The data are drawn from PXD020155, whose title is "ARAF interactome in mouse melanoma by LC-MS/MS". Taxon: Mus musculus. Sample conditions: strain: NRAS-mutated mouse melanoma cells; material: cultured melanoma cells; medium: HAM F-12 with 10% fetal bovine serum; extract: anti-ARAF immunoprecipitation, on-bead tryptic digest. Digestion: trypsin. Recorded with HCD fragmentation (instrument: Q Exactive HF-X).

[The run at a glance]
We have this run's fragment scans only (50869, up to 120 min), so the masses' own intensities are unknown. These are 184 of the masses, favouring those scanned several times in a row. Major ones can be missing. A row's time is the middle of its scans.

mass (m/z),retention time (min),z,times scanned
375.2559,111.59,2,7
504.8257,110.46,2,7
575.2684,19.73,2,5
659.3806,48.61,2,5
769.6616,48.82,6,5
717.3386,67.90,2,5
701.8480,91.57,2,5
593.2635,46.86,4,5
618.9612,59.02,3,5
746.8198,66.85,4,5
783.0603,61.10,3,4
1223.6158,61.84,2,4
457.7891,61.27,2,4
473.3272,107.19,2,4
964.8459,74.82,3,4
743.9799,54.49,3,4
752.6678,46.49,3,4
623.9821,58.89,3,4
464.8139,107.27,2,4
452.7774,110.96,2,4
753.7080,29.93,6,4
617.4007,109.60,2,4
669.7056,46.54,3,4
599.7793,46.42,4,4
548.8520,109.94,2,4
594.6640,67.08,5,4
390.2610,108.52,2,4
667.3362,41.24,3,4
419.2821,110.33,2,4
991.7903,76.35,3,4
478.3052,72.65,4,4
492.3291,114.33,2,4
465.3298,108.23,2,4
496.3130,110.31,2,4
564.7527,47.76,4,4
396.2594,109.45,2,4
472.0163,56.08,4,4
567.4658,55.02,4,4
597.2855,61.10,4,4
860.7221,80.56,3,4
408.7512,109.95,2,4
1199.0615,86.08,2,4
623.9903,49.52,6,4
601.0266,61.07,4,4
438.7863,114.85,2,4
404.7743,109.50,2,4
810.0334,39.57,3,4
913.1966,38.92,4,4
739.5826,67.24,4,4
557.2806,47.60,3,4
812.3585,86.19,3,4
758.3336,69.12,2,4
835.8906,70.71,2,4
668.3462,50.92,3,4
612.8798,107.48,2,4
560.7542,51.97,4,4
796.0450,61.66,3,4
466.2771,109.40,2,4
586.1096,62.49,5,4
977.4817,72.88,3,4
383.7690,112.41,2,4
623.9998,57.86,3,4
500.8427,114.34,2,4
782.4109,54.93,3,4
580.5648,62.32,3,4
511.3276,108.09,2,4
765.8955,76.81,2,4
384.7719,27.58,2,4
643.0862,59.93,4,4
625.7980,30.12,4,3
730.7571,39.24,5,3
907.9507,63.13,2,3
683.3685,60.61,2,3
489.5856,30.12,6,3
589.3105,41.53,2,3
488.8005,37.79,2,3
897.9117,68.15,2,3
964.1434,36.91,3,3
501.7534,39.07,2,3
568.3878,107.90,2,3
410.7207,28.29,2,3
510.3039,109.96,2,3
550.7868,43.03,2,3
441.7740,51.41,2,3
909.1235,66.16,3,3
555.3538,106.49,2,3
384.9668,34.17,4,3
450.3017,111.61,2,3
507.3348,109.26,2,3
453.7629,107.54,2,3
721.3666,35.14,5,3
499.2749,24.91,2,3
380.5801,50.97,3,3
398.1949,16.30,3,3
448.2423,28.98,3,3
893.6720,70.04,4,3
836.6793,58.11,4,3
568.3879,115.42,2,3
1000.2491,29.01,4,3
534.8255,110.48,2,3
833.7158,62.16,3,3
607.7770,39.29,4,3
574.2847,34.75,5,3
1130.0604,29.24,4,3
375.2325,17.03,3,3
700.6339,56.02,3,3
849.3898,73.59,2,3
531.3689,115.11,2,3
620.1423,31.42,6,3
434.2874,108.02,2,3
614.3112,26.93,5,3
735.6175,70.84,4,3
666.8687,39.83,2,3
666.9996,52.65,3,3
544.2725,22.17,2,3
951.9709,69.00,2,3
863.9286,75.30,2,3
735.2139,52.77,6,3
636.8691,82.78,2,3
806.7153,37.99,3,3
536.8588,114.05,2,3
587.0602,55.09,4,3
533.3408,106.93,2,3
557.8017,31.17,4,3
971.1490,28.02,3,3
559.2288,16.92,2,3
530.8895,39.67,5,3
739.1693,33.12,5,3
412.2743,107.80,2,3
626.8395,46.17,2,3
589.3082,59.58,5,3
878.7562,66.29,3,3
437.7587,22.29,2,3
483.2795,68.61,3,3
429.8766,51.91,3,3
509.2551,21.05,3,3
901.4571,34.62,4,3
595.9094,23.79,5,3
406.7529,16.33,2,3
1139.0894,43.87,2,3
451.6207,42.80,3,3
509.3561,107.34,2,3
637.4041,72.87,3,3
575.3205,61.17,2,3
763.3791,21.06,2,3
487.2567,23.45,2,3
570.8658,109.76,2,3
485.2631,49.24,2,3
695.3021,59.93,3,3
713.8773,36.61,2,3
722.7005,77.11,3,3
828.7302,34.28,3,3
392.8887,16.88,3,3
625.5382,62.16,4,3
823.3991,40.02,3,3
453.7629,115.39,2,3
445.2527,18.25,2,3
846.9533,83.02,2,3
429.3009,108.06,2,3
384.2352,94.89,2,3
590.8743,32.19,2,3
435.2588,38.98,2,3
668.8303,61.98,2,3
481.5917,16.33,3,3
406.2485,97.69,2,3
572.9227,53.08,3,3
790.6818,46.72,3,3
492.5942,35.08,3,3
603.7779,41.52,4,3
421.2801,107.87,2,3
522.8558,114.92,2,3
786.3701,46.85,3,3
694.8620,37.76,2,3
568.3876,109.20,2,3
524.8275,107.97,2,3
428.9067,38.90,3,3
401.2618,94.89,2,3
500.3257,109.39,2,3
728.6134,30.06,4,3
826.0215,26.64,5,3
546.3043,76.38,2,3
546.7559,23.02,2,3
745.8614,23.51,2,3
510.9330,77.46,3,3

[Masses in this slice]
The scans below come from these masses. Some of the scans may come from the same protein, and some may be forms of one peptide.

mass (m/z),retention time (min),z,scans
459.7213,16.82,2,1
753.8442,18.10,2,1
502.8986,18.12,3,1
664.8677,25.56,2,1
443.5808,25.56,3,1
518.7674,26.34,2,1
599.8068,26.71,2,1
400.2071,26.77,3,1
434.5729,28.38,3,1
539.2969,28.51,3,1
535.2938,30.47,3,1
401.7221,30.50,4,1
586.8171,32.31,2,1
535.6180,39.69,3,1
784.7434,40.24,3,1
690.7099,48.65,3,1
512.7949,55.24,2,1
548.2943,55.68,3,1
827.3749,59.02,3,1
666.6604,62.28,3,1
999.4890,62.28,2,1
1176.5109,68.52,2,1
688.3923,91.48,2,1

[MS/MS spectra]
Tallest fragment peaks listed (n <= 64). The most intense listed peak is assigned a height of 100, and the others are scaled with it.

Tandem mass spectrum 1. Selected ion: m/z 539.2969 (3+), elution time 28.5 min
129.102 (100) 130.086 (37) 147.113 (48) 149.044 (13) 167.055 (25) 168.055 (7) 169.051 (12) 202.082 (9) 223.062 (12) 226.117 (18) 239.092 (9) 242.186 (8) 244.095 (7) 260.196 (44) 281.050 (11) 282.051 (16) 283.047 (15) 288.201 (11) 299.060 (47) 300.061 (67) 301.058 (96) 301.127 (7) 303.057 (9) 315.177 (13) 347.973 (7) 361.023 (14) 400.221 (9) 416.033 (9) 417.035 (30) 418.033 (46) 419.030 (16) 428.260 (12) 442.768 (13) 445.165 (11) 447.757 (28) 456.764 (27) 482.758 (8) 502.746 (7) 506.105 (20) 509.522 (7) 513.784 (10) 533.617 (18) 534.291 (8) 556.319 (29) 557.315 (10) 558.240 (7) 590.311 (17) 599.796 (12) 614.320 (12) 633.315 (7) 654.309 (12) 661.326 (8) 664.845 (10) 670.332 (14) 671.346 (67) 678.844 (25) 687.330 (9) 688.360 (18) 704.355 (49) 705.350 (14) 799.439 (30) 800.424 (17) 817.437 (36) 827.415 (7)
What each peak is: y1 +K (147.113) | y2 +L (260.196) | y5 +SNE (590.311) | y6 +N (704.355) | y7 +L (817.437) | b3 +ASR (315.177) | b4 +I (428.260) | b5 +Q (556.319) | b6 +D (671.346) | b7 +K (799.439) | b7^2+ (400.221) | b8^2+ +L (456.764) | b9^2+ +N (513.784) | b11^2+ +SN (614.320) | b12^2+ +E (678.844) | y1-H2O (129.102) | y1-NH3 (130.086) | y2-H2O (242.186) | y6-NH3 (687.330) | b6-NH3 (654.309) | b8-H2O^2+ (447.757) | b12-NH3^2+ (670.332) | p-NH3^3+ (533.617) | int(NS) (202.082) | int(NSNE) (445.165)
Candidates, best first:
  ASRIQDKLNSNELK, firm
Protein: Calcineurin-binding protein cabin-1 (Cabin1, G3X8Q1)

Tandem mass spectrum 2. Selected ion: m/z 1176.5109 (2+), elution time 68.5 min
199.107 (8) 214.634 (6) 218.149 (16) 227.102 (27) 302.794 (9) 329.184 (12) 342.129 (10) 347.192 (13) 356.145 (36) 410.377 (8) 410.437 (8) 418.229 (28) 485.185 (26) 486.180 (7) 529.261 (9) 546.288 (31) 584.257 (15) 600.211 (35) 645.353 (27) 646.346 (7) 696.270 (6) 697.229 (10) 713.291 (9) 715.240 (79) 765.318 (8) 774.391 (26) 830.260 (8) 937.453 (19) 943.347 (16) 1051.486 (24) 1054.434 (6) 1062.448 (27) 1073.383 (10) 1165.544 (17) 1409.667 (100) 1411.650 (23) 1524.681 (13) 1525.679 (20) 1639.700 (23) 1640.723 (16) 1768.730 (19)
What each peak is: y2 +AK (218.149) | y3 +E (347.192) | y4 +A (418.229) | y5 +Q (546.288) | y6 +V (645.353) | y7 +E (774.391) | y8 +Y (937.453) | y9 +N (1051.486) | y10 +N (1165.544) | y12 +PF (1409.667) | y13 +D (1524.681) | y14 +D (1639.700) | y15 +E (1768.730) | y18^2+ +PEE (1062.448) | b5 (584.257) | b6 +E (713.291) | b8 +DD (943.347) | y3-H2O (329.184) | y5-NH3 (529.261) | int(PE-CO) (199.107) | int(PE) (227.102) | int(DPE) (342.129) | int(PEE) (356.145) | int(PEEE) (485.185) | int(PEEED) (600.211) | int(PEEEDD) (715.240) | int(PFNNYE) (765.318) | y13 isotope (1525.679)
Candidates, best first:
  LDPEEEDDPFNNYEVQAEAK, firm
Protein: Calcineurin-binding protein cabin-1 (Cabin1, G3X8Q1)

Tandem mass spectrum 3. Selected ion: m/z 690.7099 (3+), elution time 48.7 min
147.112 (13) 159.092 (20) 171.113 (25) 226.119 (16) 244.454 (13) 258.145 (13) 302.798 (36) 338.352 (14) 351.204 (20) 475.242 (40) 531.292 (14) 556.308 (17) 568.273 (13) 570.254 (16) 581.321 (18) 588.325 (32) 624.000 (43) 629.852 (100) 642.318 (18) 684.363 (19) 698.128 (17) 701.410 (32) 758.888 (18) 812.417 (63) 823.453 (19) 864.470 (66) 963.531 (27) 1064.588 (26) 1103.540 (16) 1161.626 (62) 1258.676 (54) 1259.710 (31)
What each peak is: y3 +HYR (475.242) | y4 +L (588.325) | y5 +L (701.410) | y5^2+ (351.204) | y6 +Y (864.470) | y7 +V (963.531) | y8 +T (1064.588) | y9 +P (1161.626) | y9^2+ (581.321) | y10 +P (1258.676) | y10^2+ (629.852) | b2 +VA (171.113) | b5 +EKQ (556.308) | b6 +Q (684.363) | b7 +Q (812.417) | int(QP) (226.119) | int(EK) (258.145)
Candidates, best first:
  VAEKQQQPPTVYLLHYR, firm
Protein: Calcineurin-binding protein cabin-1 (Cabin1, G3X8Q1)

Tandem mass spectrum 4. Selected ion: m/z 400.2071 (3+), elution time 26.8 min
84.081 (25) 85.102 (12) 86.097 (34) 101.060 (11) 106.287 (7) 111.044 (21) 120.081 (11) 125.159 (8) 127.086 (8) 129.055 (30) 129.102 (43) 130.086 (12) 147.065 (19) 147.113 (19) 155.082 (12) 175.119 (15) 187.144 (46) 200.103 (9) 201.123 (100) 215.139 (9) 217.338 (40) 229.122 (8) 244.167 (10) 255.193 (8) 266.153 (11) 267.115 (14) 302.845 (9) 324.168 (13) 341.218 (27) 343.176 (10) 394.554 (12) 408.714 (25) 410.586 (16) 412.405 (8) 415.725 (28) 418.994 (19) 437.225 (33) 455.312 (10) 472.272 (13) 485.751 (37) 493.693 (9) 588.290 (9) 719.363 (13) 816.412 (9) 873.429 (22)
What each peak is: y1 +K (147.113) | y6 (719.363) | y7 +P (816.412) | y7^2+ (408.714) | y8 +G (873.429) | y8^2+ (437.225) | y9^2+ +P (485.751) | y9^3+ (324.168) | b2 +DL (229.122) | y1-H2O (129.102) | y1-NH3 (130.086) | a2 (201.123) | K-NH3 immonium (84.081) | L/I immonium (86.097)
Candidates, best first:
  DLPGPTEERGK, firm
Protein: Calcineurin-binding protein cabin-1 (Cabin1, G3X8Q1)

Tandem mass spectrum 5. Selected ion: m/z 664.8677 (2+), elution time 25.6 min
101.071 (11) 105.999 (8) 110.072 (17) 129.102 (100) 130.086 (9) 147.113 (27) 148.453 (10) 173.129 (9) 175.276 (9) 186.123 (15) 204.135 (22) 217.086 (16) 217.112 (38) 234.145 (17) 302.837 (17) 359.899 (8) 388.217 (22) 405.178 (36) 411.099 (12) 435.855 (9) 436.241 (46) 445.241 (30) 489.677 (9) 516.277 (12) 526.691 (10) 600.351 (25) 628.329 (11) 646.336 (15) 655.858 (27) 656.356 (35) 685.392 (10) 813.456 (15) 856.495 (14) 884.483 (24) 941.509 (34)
What each peak is: y1 +K (147.113) | y2 +G (204.135) | y4 +PS (388.217) | y5 +G (445.241) | y6 +A (516.277) | b7 (685.392) | b8 +Q (813.456) | b9 +A (884.483) | b10 +G (941.509) | y1-H2O (129.102) | y1-NH3 (130.086) | y2-H2O (186.123) | a9 (856.495) | p-H2O^2+ (655.858) | p-NH3^2+ (656.356) | Q immonium (101.071)
Candidates, best first:
  RLSGLSAQAGPSGK, good
Protein: Calcineurin-binding protein cabin-1 (Cabin1, G3X8Q1)

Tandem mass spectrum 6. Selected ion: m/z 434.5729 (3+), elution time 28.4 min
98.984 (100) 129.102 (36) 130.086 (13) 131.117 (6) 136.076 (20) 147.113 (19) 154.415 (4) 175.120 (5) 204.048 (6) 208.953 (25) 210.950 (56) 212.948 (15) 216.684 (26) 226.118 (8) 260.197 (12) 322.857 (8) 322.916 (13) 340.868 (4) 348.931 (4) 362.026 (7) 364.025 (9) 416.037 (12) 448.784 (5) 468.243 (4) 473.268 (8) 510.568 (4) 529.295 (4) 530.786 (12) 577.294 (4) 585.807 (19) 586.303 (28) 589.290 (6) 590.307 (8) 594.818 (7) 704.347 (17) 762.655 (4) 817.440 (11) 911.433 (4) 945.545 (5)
Against scan 1, the neutral mass is about 314.17 Da lighter. Shared peaks include scan 1's y1, y2, y5, y6 and y7.
What each peak is: y1 +K (147.113) | y2 +L (260.197) | y5 +SNE (590.307) | y6 +N (704.347) | y7 +L (817.440) | y8 +K (945.545) | y8^2+ (473.268) | y9^2+ +D (530.786) | y10^2+ +Q (594.818) | y1-H2O (129.102) | y1-NH3 (130.086) | y10-H2O^2+ (585.807) | y10-NH3^2+ (586.303) | b4-NH3 (468.243)
Candidates, best first:
  IQDKLNSNELK, firm
Protein: Calcineurin-binding protein cabin-1 (Cabin1, G3X8Q1)

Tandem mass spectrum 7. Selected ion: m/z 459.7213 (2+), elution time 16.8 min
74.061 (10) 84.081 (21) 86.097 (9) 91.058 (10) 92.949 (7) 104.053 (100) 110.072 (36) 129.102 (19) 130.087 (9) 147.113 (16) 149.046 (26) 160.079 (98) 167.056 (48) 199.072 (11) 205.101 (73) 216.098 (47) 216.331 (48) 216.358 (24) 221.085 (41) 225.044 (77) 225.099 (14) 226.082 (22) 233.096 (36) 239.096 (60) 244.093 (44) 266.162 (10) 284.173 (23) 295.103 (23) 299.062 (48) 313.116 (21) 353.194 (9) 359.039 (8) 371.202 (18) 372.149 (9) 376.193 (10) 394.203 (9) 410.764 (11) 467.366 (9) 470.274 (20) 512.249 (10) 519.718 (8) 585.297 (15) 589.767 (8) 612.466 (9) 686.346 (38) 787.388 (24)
What each peak is: y1 +K (147.113) | y2 +H (284.173) | y3 +S (371.202) | y4 +V (470.274) | y5 +D (585.297) | y6 +T (686.346) | y7 +T (787.388) | y7^2+ (394.203) | b2 +MT (233.096) | y1-H2O (129.102) | y1-NH3 (130.087) | y2-H2O (266.162) | y3-H2O (353.194) | a2 (205.101) | T immonium (74.061) | K-NH3 immonium (84.081) | M immonium (104.053) | H immonium (110.072)
Candidates, best first:
  MTTDVSHK, firm
Protein: Calcineurin-binding protein cabin-1 (Cabin1, G3X8Q1)

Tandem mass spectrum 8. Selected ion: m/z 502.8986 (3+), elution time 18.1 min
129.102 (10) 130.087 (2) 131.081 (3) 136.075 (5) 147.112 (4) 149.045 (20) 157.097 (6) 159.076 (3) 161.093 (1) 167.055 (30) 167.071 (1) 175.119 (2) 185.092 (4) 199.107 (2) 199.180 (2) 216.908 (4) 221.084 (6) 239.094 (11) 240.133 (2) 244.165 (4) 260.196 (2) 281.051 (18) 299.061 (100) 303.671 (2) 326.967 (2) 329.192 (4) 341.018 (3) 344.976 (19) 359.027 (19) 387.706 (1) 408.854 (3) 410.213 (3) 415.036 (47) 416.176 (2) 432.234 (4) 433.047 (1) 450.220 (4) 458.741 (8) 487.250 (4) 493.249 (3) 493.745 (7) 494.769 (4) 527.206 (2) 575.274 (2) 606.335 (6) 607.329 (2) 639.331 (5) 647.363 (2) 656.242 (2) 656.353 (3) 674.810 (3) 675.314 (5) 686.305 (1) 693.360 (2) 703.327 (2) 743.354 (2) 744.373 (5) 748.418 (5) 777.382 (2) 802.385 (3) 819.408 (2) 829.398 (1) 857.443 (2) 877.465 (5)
What each peak is: y1 +K (147.112) | y2 +P (244.165) | y5 +PQH (606.335) | y5^2+ (303.671) | y12^2+ (674.810) | b2 +AS (159.076) | y1-H2O (129.102) | y1-NH3 (130.087) | a2 (131.081) | y12^2+ isotope (675.314)
Candidates, best first:
  ASPEDGQESPQHPK, good
Protein: Calcineurin-binding protein cabin-1 (Cabin1, G3X8Q1)

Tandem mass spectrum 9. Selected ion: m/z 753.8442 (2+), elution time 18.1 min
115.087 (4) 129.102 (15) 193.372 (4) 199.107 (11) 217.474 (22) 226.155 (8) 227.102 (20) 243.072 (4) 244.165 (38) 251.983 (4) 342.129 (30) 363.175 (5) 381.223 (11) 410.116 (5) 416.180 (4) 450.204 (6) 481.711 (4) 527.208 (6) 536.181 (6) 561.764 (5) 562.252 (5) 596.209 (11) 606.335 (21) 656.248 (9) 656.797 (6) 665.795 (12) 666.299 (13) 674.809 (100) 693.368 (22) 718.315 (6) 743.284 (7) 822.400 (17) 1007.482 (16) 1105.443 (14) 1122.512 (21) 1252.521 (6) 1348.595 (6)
The same neutral mass as scan 8, at another charge and at about the same time. Recurring here: that scan's y2, y5 and y12^2+.
What each peak is: y2 +PK (244.165) | y3 +H (381.223) | y5 +PQ (606.335) | y6 +S (693.368) | y7 +E (822.400) | y9 +GQ (1007.482) | y10 +D (1122.512) | y10^2+ (561.764) | y12 +PE (1348.595) | y12^2+ (674.809) | y13^2+ +S (718.315) | y1-H2O (129.102) | y2-H2O (226.155) | y12-H2O^2+ (665.795) | y12-NH3^2+ (666.299) | int(PE-CO) (199.107) | int(PE) (227.102) | int(PED) (342.129) | int(PQH) (363.175) | int(SPQH) (450.204) | int(PEDGQ) (527.208) | int(PEDGQE) (656.248)
Candidates, best first:
  ASPEDGQESPQHPK, firm
Protein: Calcineurin-binding protein cabin-1 (Cabin1, G3X8Q1)

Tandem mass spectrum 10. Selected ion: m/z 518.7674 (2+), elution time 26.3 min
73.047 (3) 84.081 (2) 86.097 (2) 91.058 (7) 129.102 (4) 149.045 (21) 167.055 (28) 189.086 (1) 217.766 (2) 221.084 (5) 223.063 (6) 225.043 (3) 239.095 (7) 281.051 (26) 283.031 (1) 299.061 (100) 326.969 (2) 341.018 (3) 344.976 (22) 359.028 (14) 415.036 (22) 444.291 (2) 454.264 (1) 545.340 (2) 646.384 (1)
What each peak is: y4 (444.291) | y5 +T (545.340) | y6 +T (646.384) | a2 (189.086) | L/I immonium (86.097)
Candidates, best first:
  ESSSTTGLVR, good
Protein: Calcineurin-binding protein cabin-1 (Cabin1, G3X8Q1)

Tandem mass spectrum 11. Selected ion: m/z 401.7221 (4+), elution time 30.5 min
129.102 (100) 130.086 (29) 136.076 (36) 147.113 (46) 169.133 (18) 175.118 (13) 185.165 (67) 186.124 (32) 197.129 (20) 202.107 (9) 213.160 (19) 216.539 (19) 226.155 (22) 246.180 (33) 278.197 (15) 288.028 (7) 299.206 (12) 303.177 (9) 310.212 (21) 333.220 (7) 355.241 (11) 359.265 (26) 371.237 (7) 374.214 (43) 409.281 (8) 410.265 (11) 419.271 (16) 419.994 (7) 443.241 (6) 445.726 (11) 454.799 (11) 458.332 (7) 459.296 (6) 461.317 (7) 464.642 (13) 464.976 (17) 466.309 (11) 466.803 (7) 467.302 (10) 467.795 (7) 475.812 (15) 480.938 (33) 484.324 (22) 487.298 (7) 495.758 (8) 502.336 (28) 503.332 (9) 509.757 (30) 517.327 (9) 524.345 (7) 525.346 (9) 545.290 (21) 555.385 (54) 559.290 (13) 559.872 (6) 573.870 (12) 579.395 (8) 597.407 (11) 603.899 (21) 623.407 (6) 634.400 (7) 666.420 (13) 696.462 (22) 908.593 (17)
What each peak is: y1 +R (175.118) | y2 +Q (303.177) | y3 +A (374.214) | y4 +L (487.298) | y11^3+ (443.241) | y12^3+ +L (480.938) | b7^2+ (445.726) | b8^2+ +Q (509.757) | b9^2+ +V (559.290) | Y immonium (136.076)
Candidates, best first:
  YLRDADRQVLAQR, firm
Protein: Calcineurin-binding protein cabin-1 (Cabin1, G3X8Q1)

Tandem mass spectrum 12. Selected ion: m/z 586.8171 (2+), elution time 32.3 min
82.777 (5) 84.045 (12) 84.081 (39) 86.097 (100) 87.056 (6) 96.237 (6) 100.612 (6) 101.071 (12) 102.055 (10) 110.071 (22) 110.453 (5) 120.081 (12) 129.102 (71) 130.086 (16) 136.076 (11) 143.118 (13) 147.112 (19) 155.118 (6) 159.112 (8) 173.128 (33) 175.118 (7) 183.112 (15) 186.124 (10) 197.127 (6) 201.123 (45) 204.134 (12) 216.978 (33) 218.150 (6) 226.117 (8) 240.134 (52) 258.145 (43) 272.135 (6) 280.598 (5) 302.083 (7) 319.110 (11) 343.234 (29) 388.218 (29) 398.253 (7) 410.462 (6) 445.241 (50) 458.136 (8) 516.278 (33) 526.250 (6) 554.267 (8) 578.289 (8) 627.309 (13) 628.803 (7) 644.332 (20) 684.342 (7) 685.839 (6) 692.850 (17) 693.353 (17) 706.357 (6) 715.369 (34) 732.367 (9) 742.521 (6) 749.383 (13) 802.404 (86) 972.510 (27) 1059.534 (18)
Against scan 5, the neutral mass is about 156.10 Da lighter. Recurring here: that scan's y1, y2, y4, y5 and y6.
What each peak is: y1 +K (147.112) | y2 +G (204.134) | y4 +PS (388.218) | y5 +G (445.241) | y6 +A (516.278) | y7 +Q (644.332) | y8 +A (715.369) | y9 +S (802.404) | y11 +GL (972.510) | y12 +S (1059.534) | b2 +LS (201.123) | b3 +G (258.145) | y1-H2O (129.102) | y1-NH3 (130.086) | y2-H2O (186.124) | y7-NH3 (627.309) | b2-H2O (183.112) | b3-H2O (240.134) | a2 (173.128) | int(AGP) (226.117) | Q-NH3 immonium (84.045) | K-NH3 immonium (84.081) | L/I immonium (86.097) | Q immonium (101.071)
Candidates, best first:
  LSGLSAQAGPSGK, firm
Protein: Calcineurin-binding protein cabin-1 (Cabin1, G3X8Q1)

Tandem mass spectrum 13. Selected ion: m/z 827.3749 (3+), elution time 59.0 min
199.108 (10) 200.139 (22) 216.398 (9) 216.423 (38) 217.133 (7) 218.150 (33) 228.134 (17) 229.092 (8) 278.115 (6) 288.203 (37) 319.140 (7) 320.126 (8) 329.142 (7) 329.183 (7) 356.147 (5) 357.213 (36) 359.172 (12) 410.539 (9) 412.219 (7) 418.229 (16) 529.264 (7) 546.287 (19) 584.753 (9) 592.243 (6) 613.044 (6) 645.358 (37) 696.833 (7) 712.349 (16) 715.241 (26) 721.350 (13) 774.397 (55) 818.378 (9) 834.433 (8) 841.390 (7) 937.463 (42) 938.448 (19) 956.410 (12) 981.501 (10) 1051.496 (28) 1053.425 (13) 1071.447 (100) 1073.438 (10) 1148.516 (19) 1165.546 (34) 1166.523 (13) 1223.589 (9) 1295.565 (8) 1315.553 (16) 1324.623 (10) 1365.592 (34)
Compared with scan 2, this peptide measures about 128.10 Da heavier. Recurring here: that scan's y2, y4, y5, y6, y7, y8, y9 and y10. Moved by the same mass: that scan's b5 to 712.349 (b6 here), b6 to 841.390 (b7 here), b8 to 1071.447 (b9 here).
What each peak is: y2 +AK (218.150) | y4 +AE (418.229) | y5 +Q (546.287) | y6 +V (645.358) | y7 +E (774.397) | y8 +Y (937.463) | y9 +N (1051.496) | y10 +N (1165.546) | b3 +KLD (357.213) | b6 +PEE (712.349) | b7 +E (841.390) | b8 +D (956.410) | b9 +D (1071.447) | b10^2+ +P (584.753) | b11 +F (1315.553) | y2-H2O (200.139) | y3-H2O (329.183) | y5-NH3 (529.264) | y10-NH3 (1148.516) | b9-H2O (1053.425) | int(VQ) (228.134) | int(NN) (229.092) | int(NY) (278.115) | int(QAE) (329.142) | int(PEE) (356.147) | int(PFN) (359.172) | int(PEEEDD) (715.241)
Candidates, best first:
  KLDPEEEDDPFNNYEVQAEAK, firm
Protein: Calcineurin-binding protein cabin-1 (Cabin1, G3X8Q1)

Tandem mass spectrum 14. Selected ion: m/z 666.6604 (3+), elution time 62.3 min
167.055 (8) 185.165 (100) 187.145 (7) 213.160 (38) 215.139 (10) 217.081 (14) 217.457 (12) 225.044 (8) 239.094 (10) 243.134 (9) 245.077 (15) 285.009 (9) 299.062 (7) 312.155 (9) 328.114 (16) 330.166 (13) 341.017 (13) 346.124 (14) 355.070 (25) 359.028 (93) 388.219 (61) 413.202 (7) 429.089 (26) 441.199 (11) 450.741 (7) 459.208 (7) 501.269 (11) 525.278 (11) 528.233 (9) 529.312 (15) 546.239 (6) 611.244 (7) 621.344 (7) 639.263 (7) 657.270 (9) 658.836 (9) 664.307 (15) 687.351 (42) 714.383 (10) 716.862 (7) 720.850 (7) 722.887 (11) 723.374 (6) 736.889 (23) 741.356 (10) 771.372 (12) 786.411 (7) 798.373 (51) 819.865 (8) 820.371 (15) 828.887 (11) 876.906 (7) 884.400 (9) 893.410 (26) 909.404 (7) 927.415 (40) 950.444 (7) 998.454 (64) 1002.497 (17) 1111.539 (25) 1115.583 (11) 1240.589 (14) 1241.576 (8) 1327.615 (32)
What each peak is: y4 (388.219) | y5 +H (525.278) | y7 +SE (741.356) | y8 +G (798.373) | y9 +E (927.415) | y10 +A (998.454) | y11 +L (1111.539) | y12 +E (1240.589) | y13 +S (1327.615) | y13^2+ (664.307) | y14^2+ +L (720.850) | y15^2+ +T (771.372) | y16^2+ +D (828.887) | y17^2+ +E (893.410) | b2 +VL (213.160) | y9-H2O (909.404) | y16-NH3^2+ (820.371) | y17-H2O^2+ (884.400) | a2 (185.165) | int(TL-CO) (187.145) | int(TL) (215.139) | int(DT) (217.081) | int(LE) (243.134) | int(ED) (245.077) | int(DTL-H2O) (312.155) | int(EDT-H2O) (328.114) | int(DTL) (330.166) | int(EDT) (346.124) | int(LEDT) (459.208)
Candidates, best first:
  VLEDTLSELAEGSEHPGSK, firm
Protein: Calcineurin-binding protein cabin-1 (Cabin1, G3X8Q1)
Probable second peptide in the scan: IRHVDAHATLSDGVVVQVM[Oxidation]GLLSNSGQPERK/5 at m/z 666.75, with y4 (529.312) | b5 (621.344) | y9 (1002.497) | y10 (1115.583)

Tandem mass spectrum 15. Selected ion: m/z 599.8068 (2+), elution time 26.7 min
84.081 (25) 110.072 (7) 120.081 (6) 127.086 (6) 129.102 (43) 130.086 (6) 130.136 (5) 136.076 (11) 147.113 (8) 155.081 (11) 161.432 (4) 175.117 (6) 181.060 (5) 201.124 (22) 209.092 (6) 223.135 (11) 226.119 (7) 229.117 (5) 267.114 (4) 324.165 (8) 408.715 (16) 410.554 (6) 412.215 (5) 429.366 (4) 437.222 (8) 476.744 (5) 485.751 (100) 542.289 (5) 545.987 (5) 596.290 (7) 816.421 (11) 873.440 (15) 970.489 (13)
The same neutral mass as scan 4, at another charge and at about the same time. Shared peaks include scan 4's b2, y1, y7, y7^2+, y8, y8^2+ and y9^2+.
What each peak is: y1 +K (147.113) | y7 (816.421) | y7^2+ (408.715) | y8 +G (873.440) | y8^2+ (437.222) | y9 +P (970.489) | y9^2+ (485.751) | y10^2+ +L (542.289) | b2 +DL (229.117) | y1-H2O (129.102) | y1-NH3 (130.086) | y9-H2O^2+ (476.744) | a2 (201.124) | int(PG-CO) (127.086) | int(PG) (155.081) | K-NH3 immonium (84.081)
Candidates, best first:
  DLPGPTEERGK, firm
Protein: Calcineurin-binding protein cabin-1 (Cabin1, G3X8Q1)

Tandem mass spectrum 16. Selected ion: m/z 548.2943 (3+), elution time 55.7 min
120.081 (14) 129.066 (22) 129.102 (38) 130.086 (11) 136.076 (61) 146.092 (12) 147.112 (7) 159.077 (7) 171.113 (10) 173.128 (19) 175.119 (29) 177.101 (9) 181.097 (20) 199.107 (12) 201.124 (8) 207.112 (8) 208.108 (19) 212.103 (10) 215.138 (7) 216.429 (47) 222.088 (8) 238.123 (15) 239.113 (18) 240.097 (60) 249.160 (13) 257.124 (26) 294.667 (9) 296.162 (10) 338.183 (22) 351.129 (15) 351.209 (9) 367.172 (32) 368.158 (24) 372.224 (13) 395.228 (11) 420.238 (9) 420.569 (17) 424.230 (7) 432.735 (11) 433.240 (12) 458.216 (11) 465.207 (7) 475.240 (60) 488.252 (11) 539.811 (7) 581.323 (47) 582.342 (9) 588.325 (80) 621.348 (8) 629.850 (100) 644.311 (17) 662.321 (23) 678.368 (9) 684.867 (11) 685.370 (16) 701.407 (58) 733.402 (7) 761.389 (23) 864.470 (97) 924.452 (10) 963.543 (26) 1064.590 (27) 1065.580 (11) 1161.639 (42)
Relative to scan 3, this peptide measures about 427.25 Da lighter. Recurring here: scan 3's y5, y5^2+, y6, y7, y8, y9, y9^2+ and y10^2+. Shifted by that mass: scan 3's b6 to 257.124 (b2 here).
What each peak is: y1 +R (175.119) | y2 +Y (338.183) | y3 +H (475.240) | y3^2+ (238.123) | y4 +L (588.325) | y4^2+ (294.667) | y5 +L (701.407) | y5^2+ (351.209) | y6 +Y (864.470) | y6^2+ (432.735) | y7 +V (963.543) | y8 +T (1064.590) | y9 +P (1161.639) | y9^2+ (581.323) | y10^2+ +P (629.850) | y10^3+ (420.238) | b2 +QQ (257.124) | y3-NH3 (458.216) | y6-NH3^2+ (424.230) | y11-H2O^2+ (684.867) | y11-NH3^2+ (685.370) | b2-H2O (239.113) | b2-NH3 (240.097) | b3-H2O (367.172) | b3-NH3 (368.158) | b4-NH3 (465.207) | b6-H2O (662.321) | b7-H2O (761.389) | b8-H2O (924.452) | int(PT-CO) (171.113) | int(TV-CO) (173.128) | int(PT-H2O) (181.097) | int(PT) (199.107) | int(TV) (201.124) | int(PPT) (296.162) | int(PPTV) (395.228) | Y immonium (136.076)
Candidates, best first:
  QQQPPTVYLLHYR, firm
Protein: Calcineurin-binding protein cabin-1 (Cabin1, G3X8Q1)

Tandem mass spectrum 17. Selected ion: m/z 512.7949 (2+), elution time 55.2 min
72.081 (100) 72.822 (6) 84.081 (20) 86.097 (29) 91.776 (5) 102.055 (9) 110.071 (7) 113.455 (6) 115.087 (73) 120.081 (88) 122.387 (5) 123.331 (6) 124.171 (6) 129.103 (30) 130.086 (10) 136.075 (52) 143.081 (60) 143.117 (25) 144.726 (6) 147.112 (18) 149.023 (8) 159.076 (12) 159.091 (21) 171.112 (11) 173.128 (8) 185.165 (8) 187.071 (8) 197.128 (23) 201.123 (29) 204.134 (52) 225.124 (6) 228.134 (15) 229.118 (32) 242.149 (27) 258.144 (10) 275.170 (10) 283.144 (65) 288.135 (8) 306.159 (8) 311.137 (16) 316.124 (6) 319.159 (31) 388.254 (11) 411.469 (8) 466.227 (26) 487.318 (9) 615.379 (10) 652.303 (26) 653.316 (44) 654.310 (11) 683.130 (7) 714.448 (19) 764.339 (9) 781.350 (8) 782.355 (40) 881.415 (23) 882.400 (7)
What each peak is: y1 +K (147.112) | y2 +Q (275.170) | y3 +L (388.254) | y4 +V (487.318) | y5 +Q (615.379) | y6 +V (714.448) | b2 +FY (311.137) | y1-H2O (129.103) | y1-NH3 (130.086) | y2-NH3 (258.144) | a2 (283.144) | V immonium (72.081) | K-NH3 immonium (84.081) | L/I immonium (86.097) | F immonium (120.081) | Y immonium (136.075)
Candidates, best first:
  FYVQVLQK, firm
Protein: Calcineurin-binding protein cabin-1 (Cabin1, G3X8Q1)

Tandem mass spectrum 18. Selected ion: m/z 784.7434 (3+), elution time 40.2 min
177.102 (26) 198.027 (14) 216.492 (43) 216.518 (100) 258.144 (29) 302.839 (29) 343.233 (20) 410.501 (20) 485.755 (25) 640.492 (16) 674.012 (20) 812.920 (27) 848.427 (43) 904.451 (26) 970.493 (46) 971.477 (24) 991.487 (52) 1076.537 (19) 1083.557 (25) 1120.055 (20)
What each peak is: y9 (970.493) | y9^2+ (485.755) | y10 +L (1083.557) | y16^2+ (812.920) | y17^2+ +A (848.427) | y20^2+ +SAQ (991.487) | y22^2+ +GL (1076.537) | y23^2+ +S (1120.055) | b3 +LSG (258.144)
Candidates, best first:
  LSGLSAQAGPSGKDLPGPTEERGK, good
Protein: Calcineurin-binding protein cabin-1 (Cabin1, G3X8Q1)

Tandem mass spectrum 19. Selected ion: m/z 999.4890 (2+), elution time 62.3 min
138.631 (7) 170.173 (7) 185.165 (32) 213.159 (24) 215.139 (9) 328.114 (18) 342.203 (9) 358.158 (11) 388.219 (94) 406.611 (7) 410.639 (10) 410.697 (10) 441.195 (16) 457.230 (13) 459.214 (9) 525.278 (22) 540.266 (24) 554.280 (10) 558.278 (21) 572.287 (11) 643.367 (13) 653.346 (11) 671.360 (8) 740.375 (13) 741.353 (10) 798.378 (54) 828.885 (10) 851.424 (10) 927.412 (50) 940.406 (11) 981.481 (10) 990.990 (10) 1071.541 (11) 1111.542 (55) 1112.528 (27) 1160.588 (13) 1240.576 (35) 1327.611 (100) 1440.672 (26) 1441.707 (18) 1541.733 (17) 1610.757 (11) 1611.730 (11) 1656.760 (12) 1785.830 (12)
Same neutral mass as scan 14, at another charge and at about the same time. Shared peaks include that scan's y5, y7, y8, y9, y11, y12, y13 and y16^2+.
What each peak is: y4 (388.219) | y5 +H (525.278) | y7 +SE (741.353) | y8 +G (798.378) | y9 +E (927.412) | y11 +LA (1111.542) | y12 +E (1240.576) | y13 +S (1327.611) | y14 +L (1440.672) | y15 +T (1541.733) | y16 +D (1656.760) | y16^2+ (828.885) | y17 +E (1785.830) | b2 +VL (213.159) | b3 +E (342.203) | b4 +D (457.230) | b5 +T (558.278) | b6 +L (671.360) | b10 (1071.541) | b15 (1610.757) | b5-H2O (540.266) | b6-H2O (653.346) | b7-H2O (740.375) | a2 (185.165) | a6 (643.367) | p-NH3^2+ (990.990) | int(TL) (215.139) | int(LED) (358.158)
Candidates, best first:
  VLEDTLSELAEGSEHPGSK, firm
Protein: Calcineurin-binding protein cabin-1 (Cabin1, G3X8Q1)

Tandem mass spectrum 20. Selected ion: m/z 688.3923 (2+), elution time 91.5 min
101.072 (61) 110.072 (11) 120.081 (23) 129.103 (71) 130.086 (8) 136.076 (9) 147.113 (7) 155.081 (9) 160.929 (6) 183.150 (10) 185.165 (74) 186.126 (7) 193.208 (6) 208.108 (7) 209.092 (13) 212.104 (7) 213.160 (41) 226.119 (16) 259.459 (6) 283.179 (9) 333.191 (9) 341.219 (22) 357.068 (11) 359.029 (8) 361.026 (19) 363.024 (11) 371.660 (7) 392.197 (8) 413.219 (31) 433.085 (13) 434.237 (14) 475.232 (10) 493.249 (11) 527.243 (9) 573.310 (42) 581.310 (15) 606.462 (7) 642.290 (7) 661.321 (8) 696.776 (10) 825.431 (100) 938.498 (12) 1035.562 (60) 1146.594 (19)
What each peak is: y1 +K (147.113) | y2 +W (333.191) | y3 +T (434.237) | y4 +F (581.310) | y6 +PF (825.431) | y6^2+ (413.219) | y8 +PI (1035.562) | b2 +LV (213.160) | b3 +Q (341.219) | y1-H2O (129.103) | y1-NH3 (130.086) | y9-NH3 (1146.594) | y9-H2O^2+ (573.310) | a2 (185.165) | int(QP) (226.119) | int(PFF) (392.197) | Q immonium (101.072) | F immonium (120.081)
Candidates, best first:
  LVQPIPFFTWK, firm
Protein: Calcineurin-binding protein cabin-1 (Cabin1, G3X8Q1)

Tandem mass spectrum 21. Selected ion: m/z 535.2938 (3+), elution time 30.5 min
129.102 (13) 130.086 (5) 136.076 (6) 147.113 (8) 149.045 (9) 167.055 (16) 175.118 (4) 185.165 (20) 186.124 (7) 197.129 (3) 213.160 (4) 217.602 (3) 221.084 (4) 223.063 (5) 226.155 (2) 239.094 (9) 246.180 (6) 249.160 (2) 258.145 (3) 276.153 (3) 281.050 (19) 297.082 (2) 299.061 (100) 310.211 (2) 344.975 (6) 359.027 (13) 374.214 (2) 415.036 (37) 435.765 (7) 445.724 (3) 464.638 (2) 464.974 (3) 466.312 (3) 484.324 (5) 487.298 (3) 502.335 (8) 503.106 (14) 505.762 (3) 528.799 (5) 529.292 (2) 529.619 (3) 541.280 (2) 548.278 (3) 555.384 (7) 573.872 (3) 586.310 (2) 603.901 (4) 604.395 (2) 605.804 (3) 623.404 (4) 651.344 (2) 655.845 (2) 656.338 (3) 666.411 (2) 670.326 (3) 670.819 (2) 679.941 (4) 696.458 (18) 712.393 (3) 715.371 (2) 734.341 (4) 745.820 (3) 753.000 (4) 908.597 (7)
Same neutral mass as scan 11, at another charge and at about the same time. The peaks in common include scan 11's b7^2+, y1, y3 and y4.
What each peak is: y1 +R (175.118) | y3 +AQ (374.214) | y4 +L (487.298) | y7^2+ +RQV (435.765) | y9^2+ +AD (528.799) | y10^2+ +D (586.310) | b4 (548.278) | b6 +AD (734.341) | b7^2+ +R (445.724) | b11^2+ (651.344) | b12^2+ +Q (715.371) | y11-NH3^2+ (655.845) | y12-NH3^2+ (712.393) | a2 (249.160) | p-H2O^3+ (529.292) | p-NH3^3+ (529.619) | Y immonium (136.076)
Candidates, best first:
  YLRDADRQVLAQR, good
Protein: Calcineurin-binding protein cabin-1 (Cabin1, G3X8Q1)

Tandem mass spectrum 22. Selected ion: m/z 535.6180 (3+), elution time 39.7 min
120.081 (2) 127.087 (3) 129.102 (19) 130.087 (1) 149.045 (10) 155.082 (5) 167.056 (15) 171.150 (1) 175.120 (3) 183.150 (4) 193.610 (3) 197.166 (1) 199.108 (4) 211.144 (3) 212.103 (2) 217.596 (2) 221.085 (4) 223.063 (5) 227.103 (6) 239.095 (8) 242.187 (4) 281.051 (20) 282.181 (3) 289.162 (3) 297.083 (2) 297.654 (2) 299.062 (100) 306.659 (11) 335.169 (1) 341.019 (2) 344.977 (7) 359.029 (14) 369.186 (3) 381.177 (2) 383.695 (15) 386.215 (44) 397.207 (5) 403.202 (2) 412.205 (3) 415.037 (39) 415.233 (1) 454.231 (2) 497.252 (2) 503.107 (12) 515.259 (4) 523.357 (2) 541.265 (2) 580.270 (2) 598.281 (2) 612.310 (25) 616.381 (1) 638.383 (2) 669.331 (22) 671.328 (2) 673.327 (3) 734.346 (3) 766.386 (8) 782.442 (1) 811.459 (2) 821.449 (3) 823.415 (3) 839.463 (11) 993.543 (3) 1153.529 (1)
What each peak is: y1 +R (175.120) | y3 +GG (289.162) | y4 +P (386.215) | y4^2+ (193.610) | y5 +E (515.259) | y6 +P (612.310) | y6^2+ (306.659) | y7 +G (669.331) | y7^2+ (335.169) | y8 +P (766.386) | y8^2+ (383.695) | y9 +G (823.415) | y9^2+ (412.205) | y13 (1153.529) | b2 +KL (242.187) | b5 +PLA (523.357) | b6 +D (638.383) | b8 +GS (782.442) | b9 +G (839.463) | b11 +PG (993.543) | y4-NH3 (369.186) | y5-H2O (497.252) | y6-H2O^2+ (297.654) | y9-H2O^2+ (403.202) | y15-H2O^2+ (673.327) | b9-H2O (821.449) | int(GPG) (212.103) | int(PLA) (282.181) | int(PGPE) (381.177) | int(PLAD) (397.207) | int(PLADG) (454.231) | int(PLADGS) (541.265)
Candidates, best first:
  KLPLADGSGPGPEPGGR, firm
Protein: Calcineurin-binding protein cabin-1 (Cabin1, G3X8Q1)

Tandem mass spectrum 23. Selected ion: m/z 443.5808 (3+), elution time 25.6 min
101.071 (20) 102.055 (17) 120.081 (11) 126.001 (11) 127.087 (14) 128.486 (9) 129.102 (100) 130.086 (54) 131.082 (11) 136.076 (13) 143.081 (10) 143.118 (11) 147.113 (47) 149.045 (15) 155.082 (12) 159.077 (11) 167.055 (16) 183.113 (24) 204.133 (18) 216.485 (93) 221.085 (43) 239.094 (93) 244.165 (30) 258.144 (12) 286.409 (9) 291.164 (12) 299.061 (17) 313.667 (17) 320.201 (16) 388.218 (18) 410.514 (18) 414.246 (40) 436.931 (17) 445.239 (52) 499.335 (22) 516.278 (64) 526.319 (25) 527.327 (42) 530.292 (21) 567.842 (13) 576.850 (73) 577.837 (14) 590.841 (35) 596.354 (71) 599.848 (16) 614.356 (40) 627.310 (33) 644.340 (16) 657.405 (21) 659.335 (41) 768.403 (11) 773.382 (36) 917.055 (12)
The same neutral mass as scan 5, at another charge and at about the same time. Shared peaks include scan 5's y1, y2, y4, y5 and y6.
What each peak is: y1 +K (147.113) | y2 +G (204.133) | y3 +S (291.164) | y4 +P (388.218) | y5 +G (445.239) | y6 +A (516.278) | y7 +Q (644.340) | b4 (414.246) | b5 +L (527.327) | b6 +S (614.356) | y1-H2O (129.102) | y1-NH3 (130.086) | y7-NH3 (627.310) | y7-H2O^2+ (313.667) | b2-NH3^2+ (127.087) | b6-H2O (596.354) | a5 (499.335) | int(LSG) (258.144) | Q immonium (101.071)
Candidates, best first:
  RLSGLSAQAGPSGK, firm
Protein: Calcineurin-binding protein cabin-1 (Cabin1, G3X8Q1)

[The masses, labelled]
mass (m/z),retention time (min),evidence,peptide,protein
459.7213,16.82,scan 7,MTTDVSHK,Cabin1
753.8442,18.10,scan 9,ASPEDGQESPQHPK,Cabin1
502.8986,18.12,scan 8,ASPEDGQESPQHPK,Cabin1
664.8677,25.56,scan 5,RLSGLSAQAGPSGK,Cabin1
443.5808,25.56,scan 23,RLSGLSAQAGPSGK,Cabin1
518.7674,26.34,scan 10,ESSSTTGLVR,Cabin1
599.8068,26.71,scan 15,DLPGPTEERGK,Cabin1
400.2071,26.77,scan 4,DLPGPTEERGK,Cabin1
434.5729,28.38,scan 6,IQDKLNSNELK,Cabin1
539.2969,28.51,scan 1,ASRIQDKLNSNELK,Cabin1
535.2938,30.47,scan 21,YLRDADRQVLAQR,Cabin1
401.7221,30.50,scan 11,YLRDADRQVLAQR,Cabin1
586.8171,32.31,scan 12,LSGLSAQAGPSGK,Cabin1
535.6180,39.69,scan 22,KLPLADGSGPGPEPGGR,Cabin1
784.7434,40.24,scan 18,LSGLSAQAGPSGKDLPGPTEERGK,Cabin1
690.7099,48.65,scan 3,VAEKQQQPPTVYLLHYR,Cabin1
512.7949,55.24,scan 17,FYVQVLQK,Cabin1
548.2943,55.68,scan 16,QQQPPTVYLLHYR,Cabin1
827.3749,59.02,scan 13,KLDPEEEDDPFNNYEVQAEAK,Cabin1
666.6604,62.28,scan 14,VLEDTLSELAEGSEHPGSK,Cabin1
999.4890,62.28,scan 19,VLEDTLSELAEGSEHPGSK,Cabin1
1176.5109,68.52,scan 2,LDPEEEDDPFNNYEVQAEAK,Cabin1
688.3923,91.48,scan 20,LVQPIPFFTWK,Cabin1

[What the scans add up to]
- Scans 1, 2, 3, 4, 5, 6, 7, 8, 9, 10, 11, 12, 13, 14, 15, 16, 17, 18, 19, 20, 21, 22 and 23: 18 peptides of Calcineurin-binding protein cabin-1 (Cabin1, G3X8Q1). These scans cover residues 261-271, 424-444, 809-818, 915-922, 1100-1113, 1215-1231, 1411-1435, 1639-1651, 1659-1677 and 1686-1724 of its 2187 residues.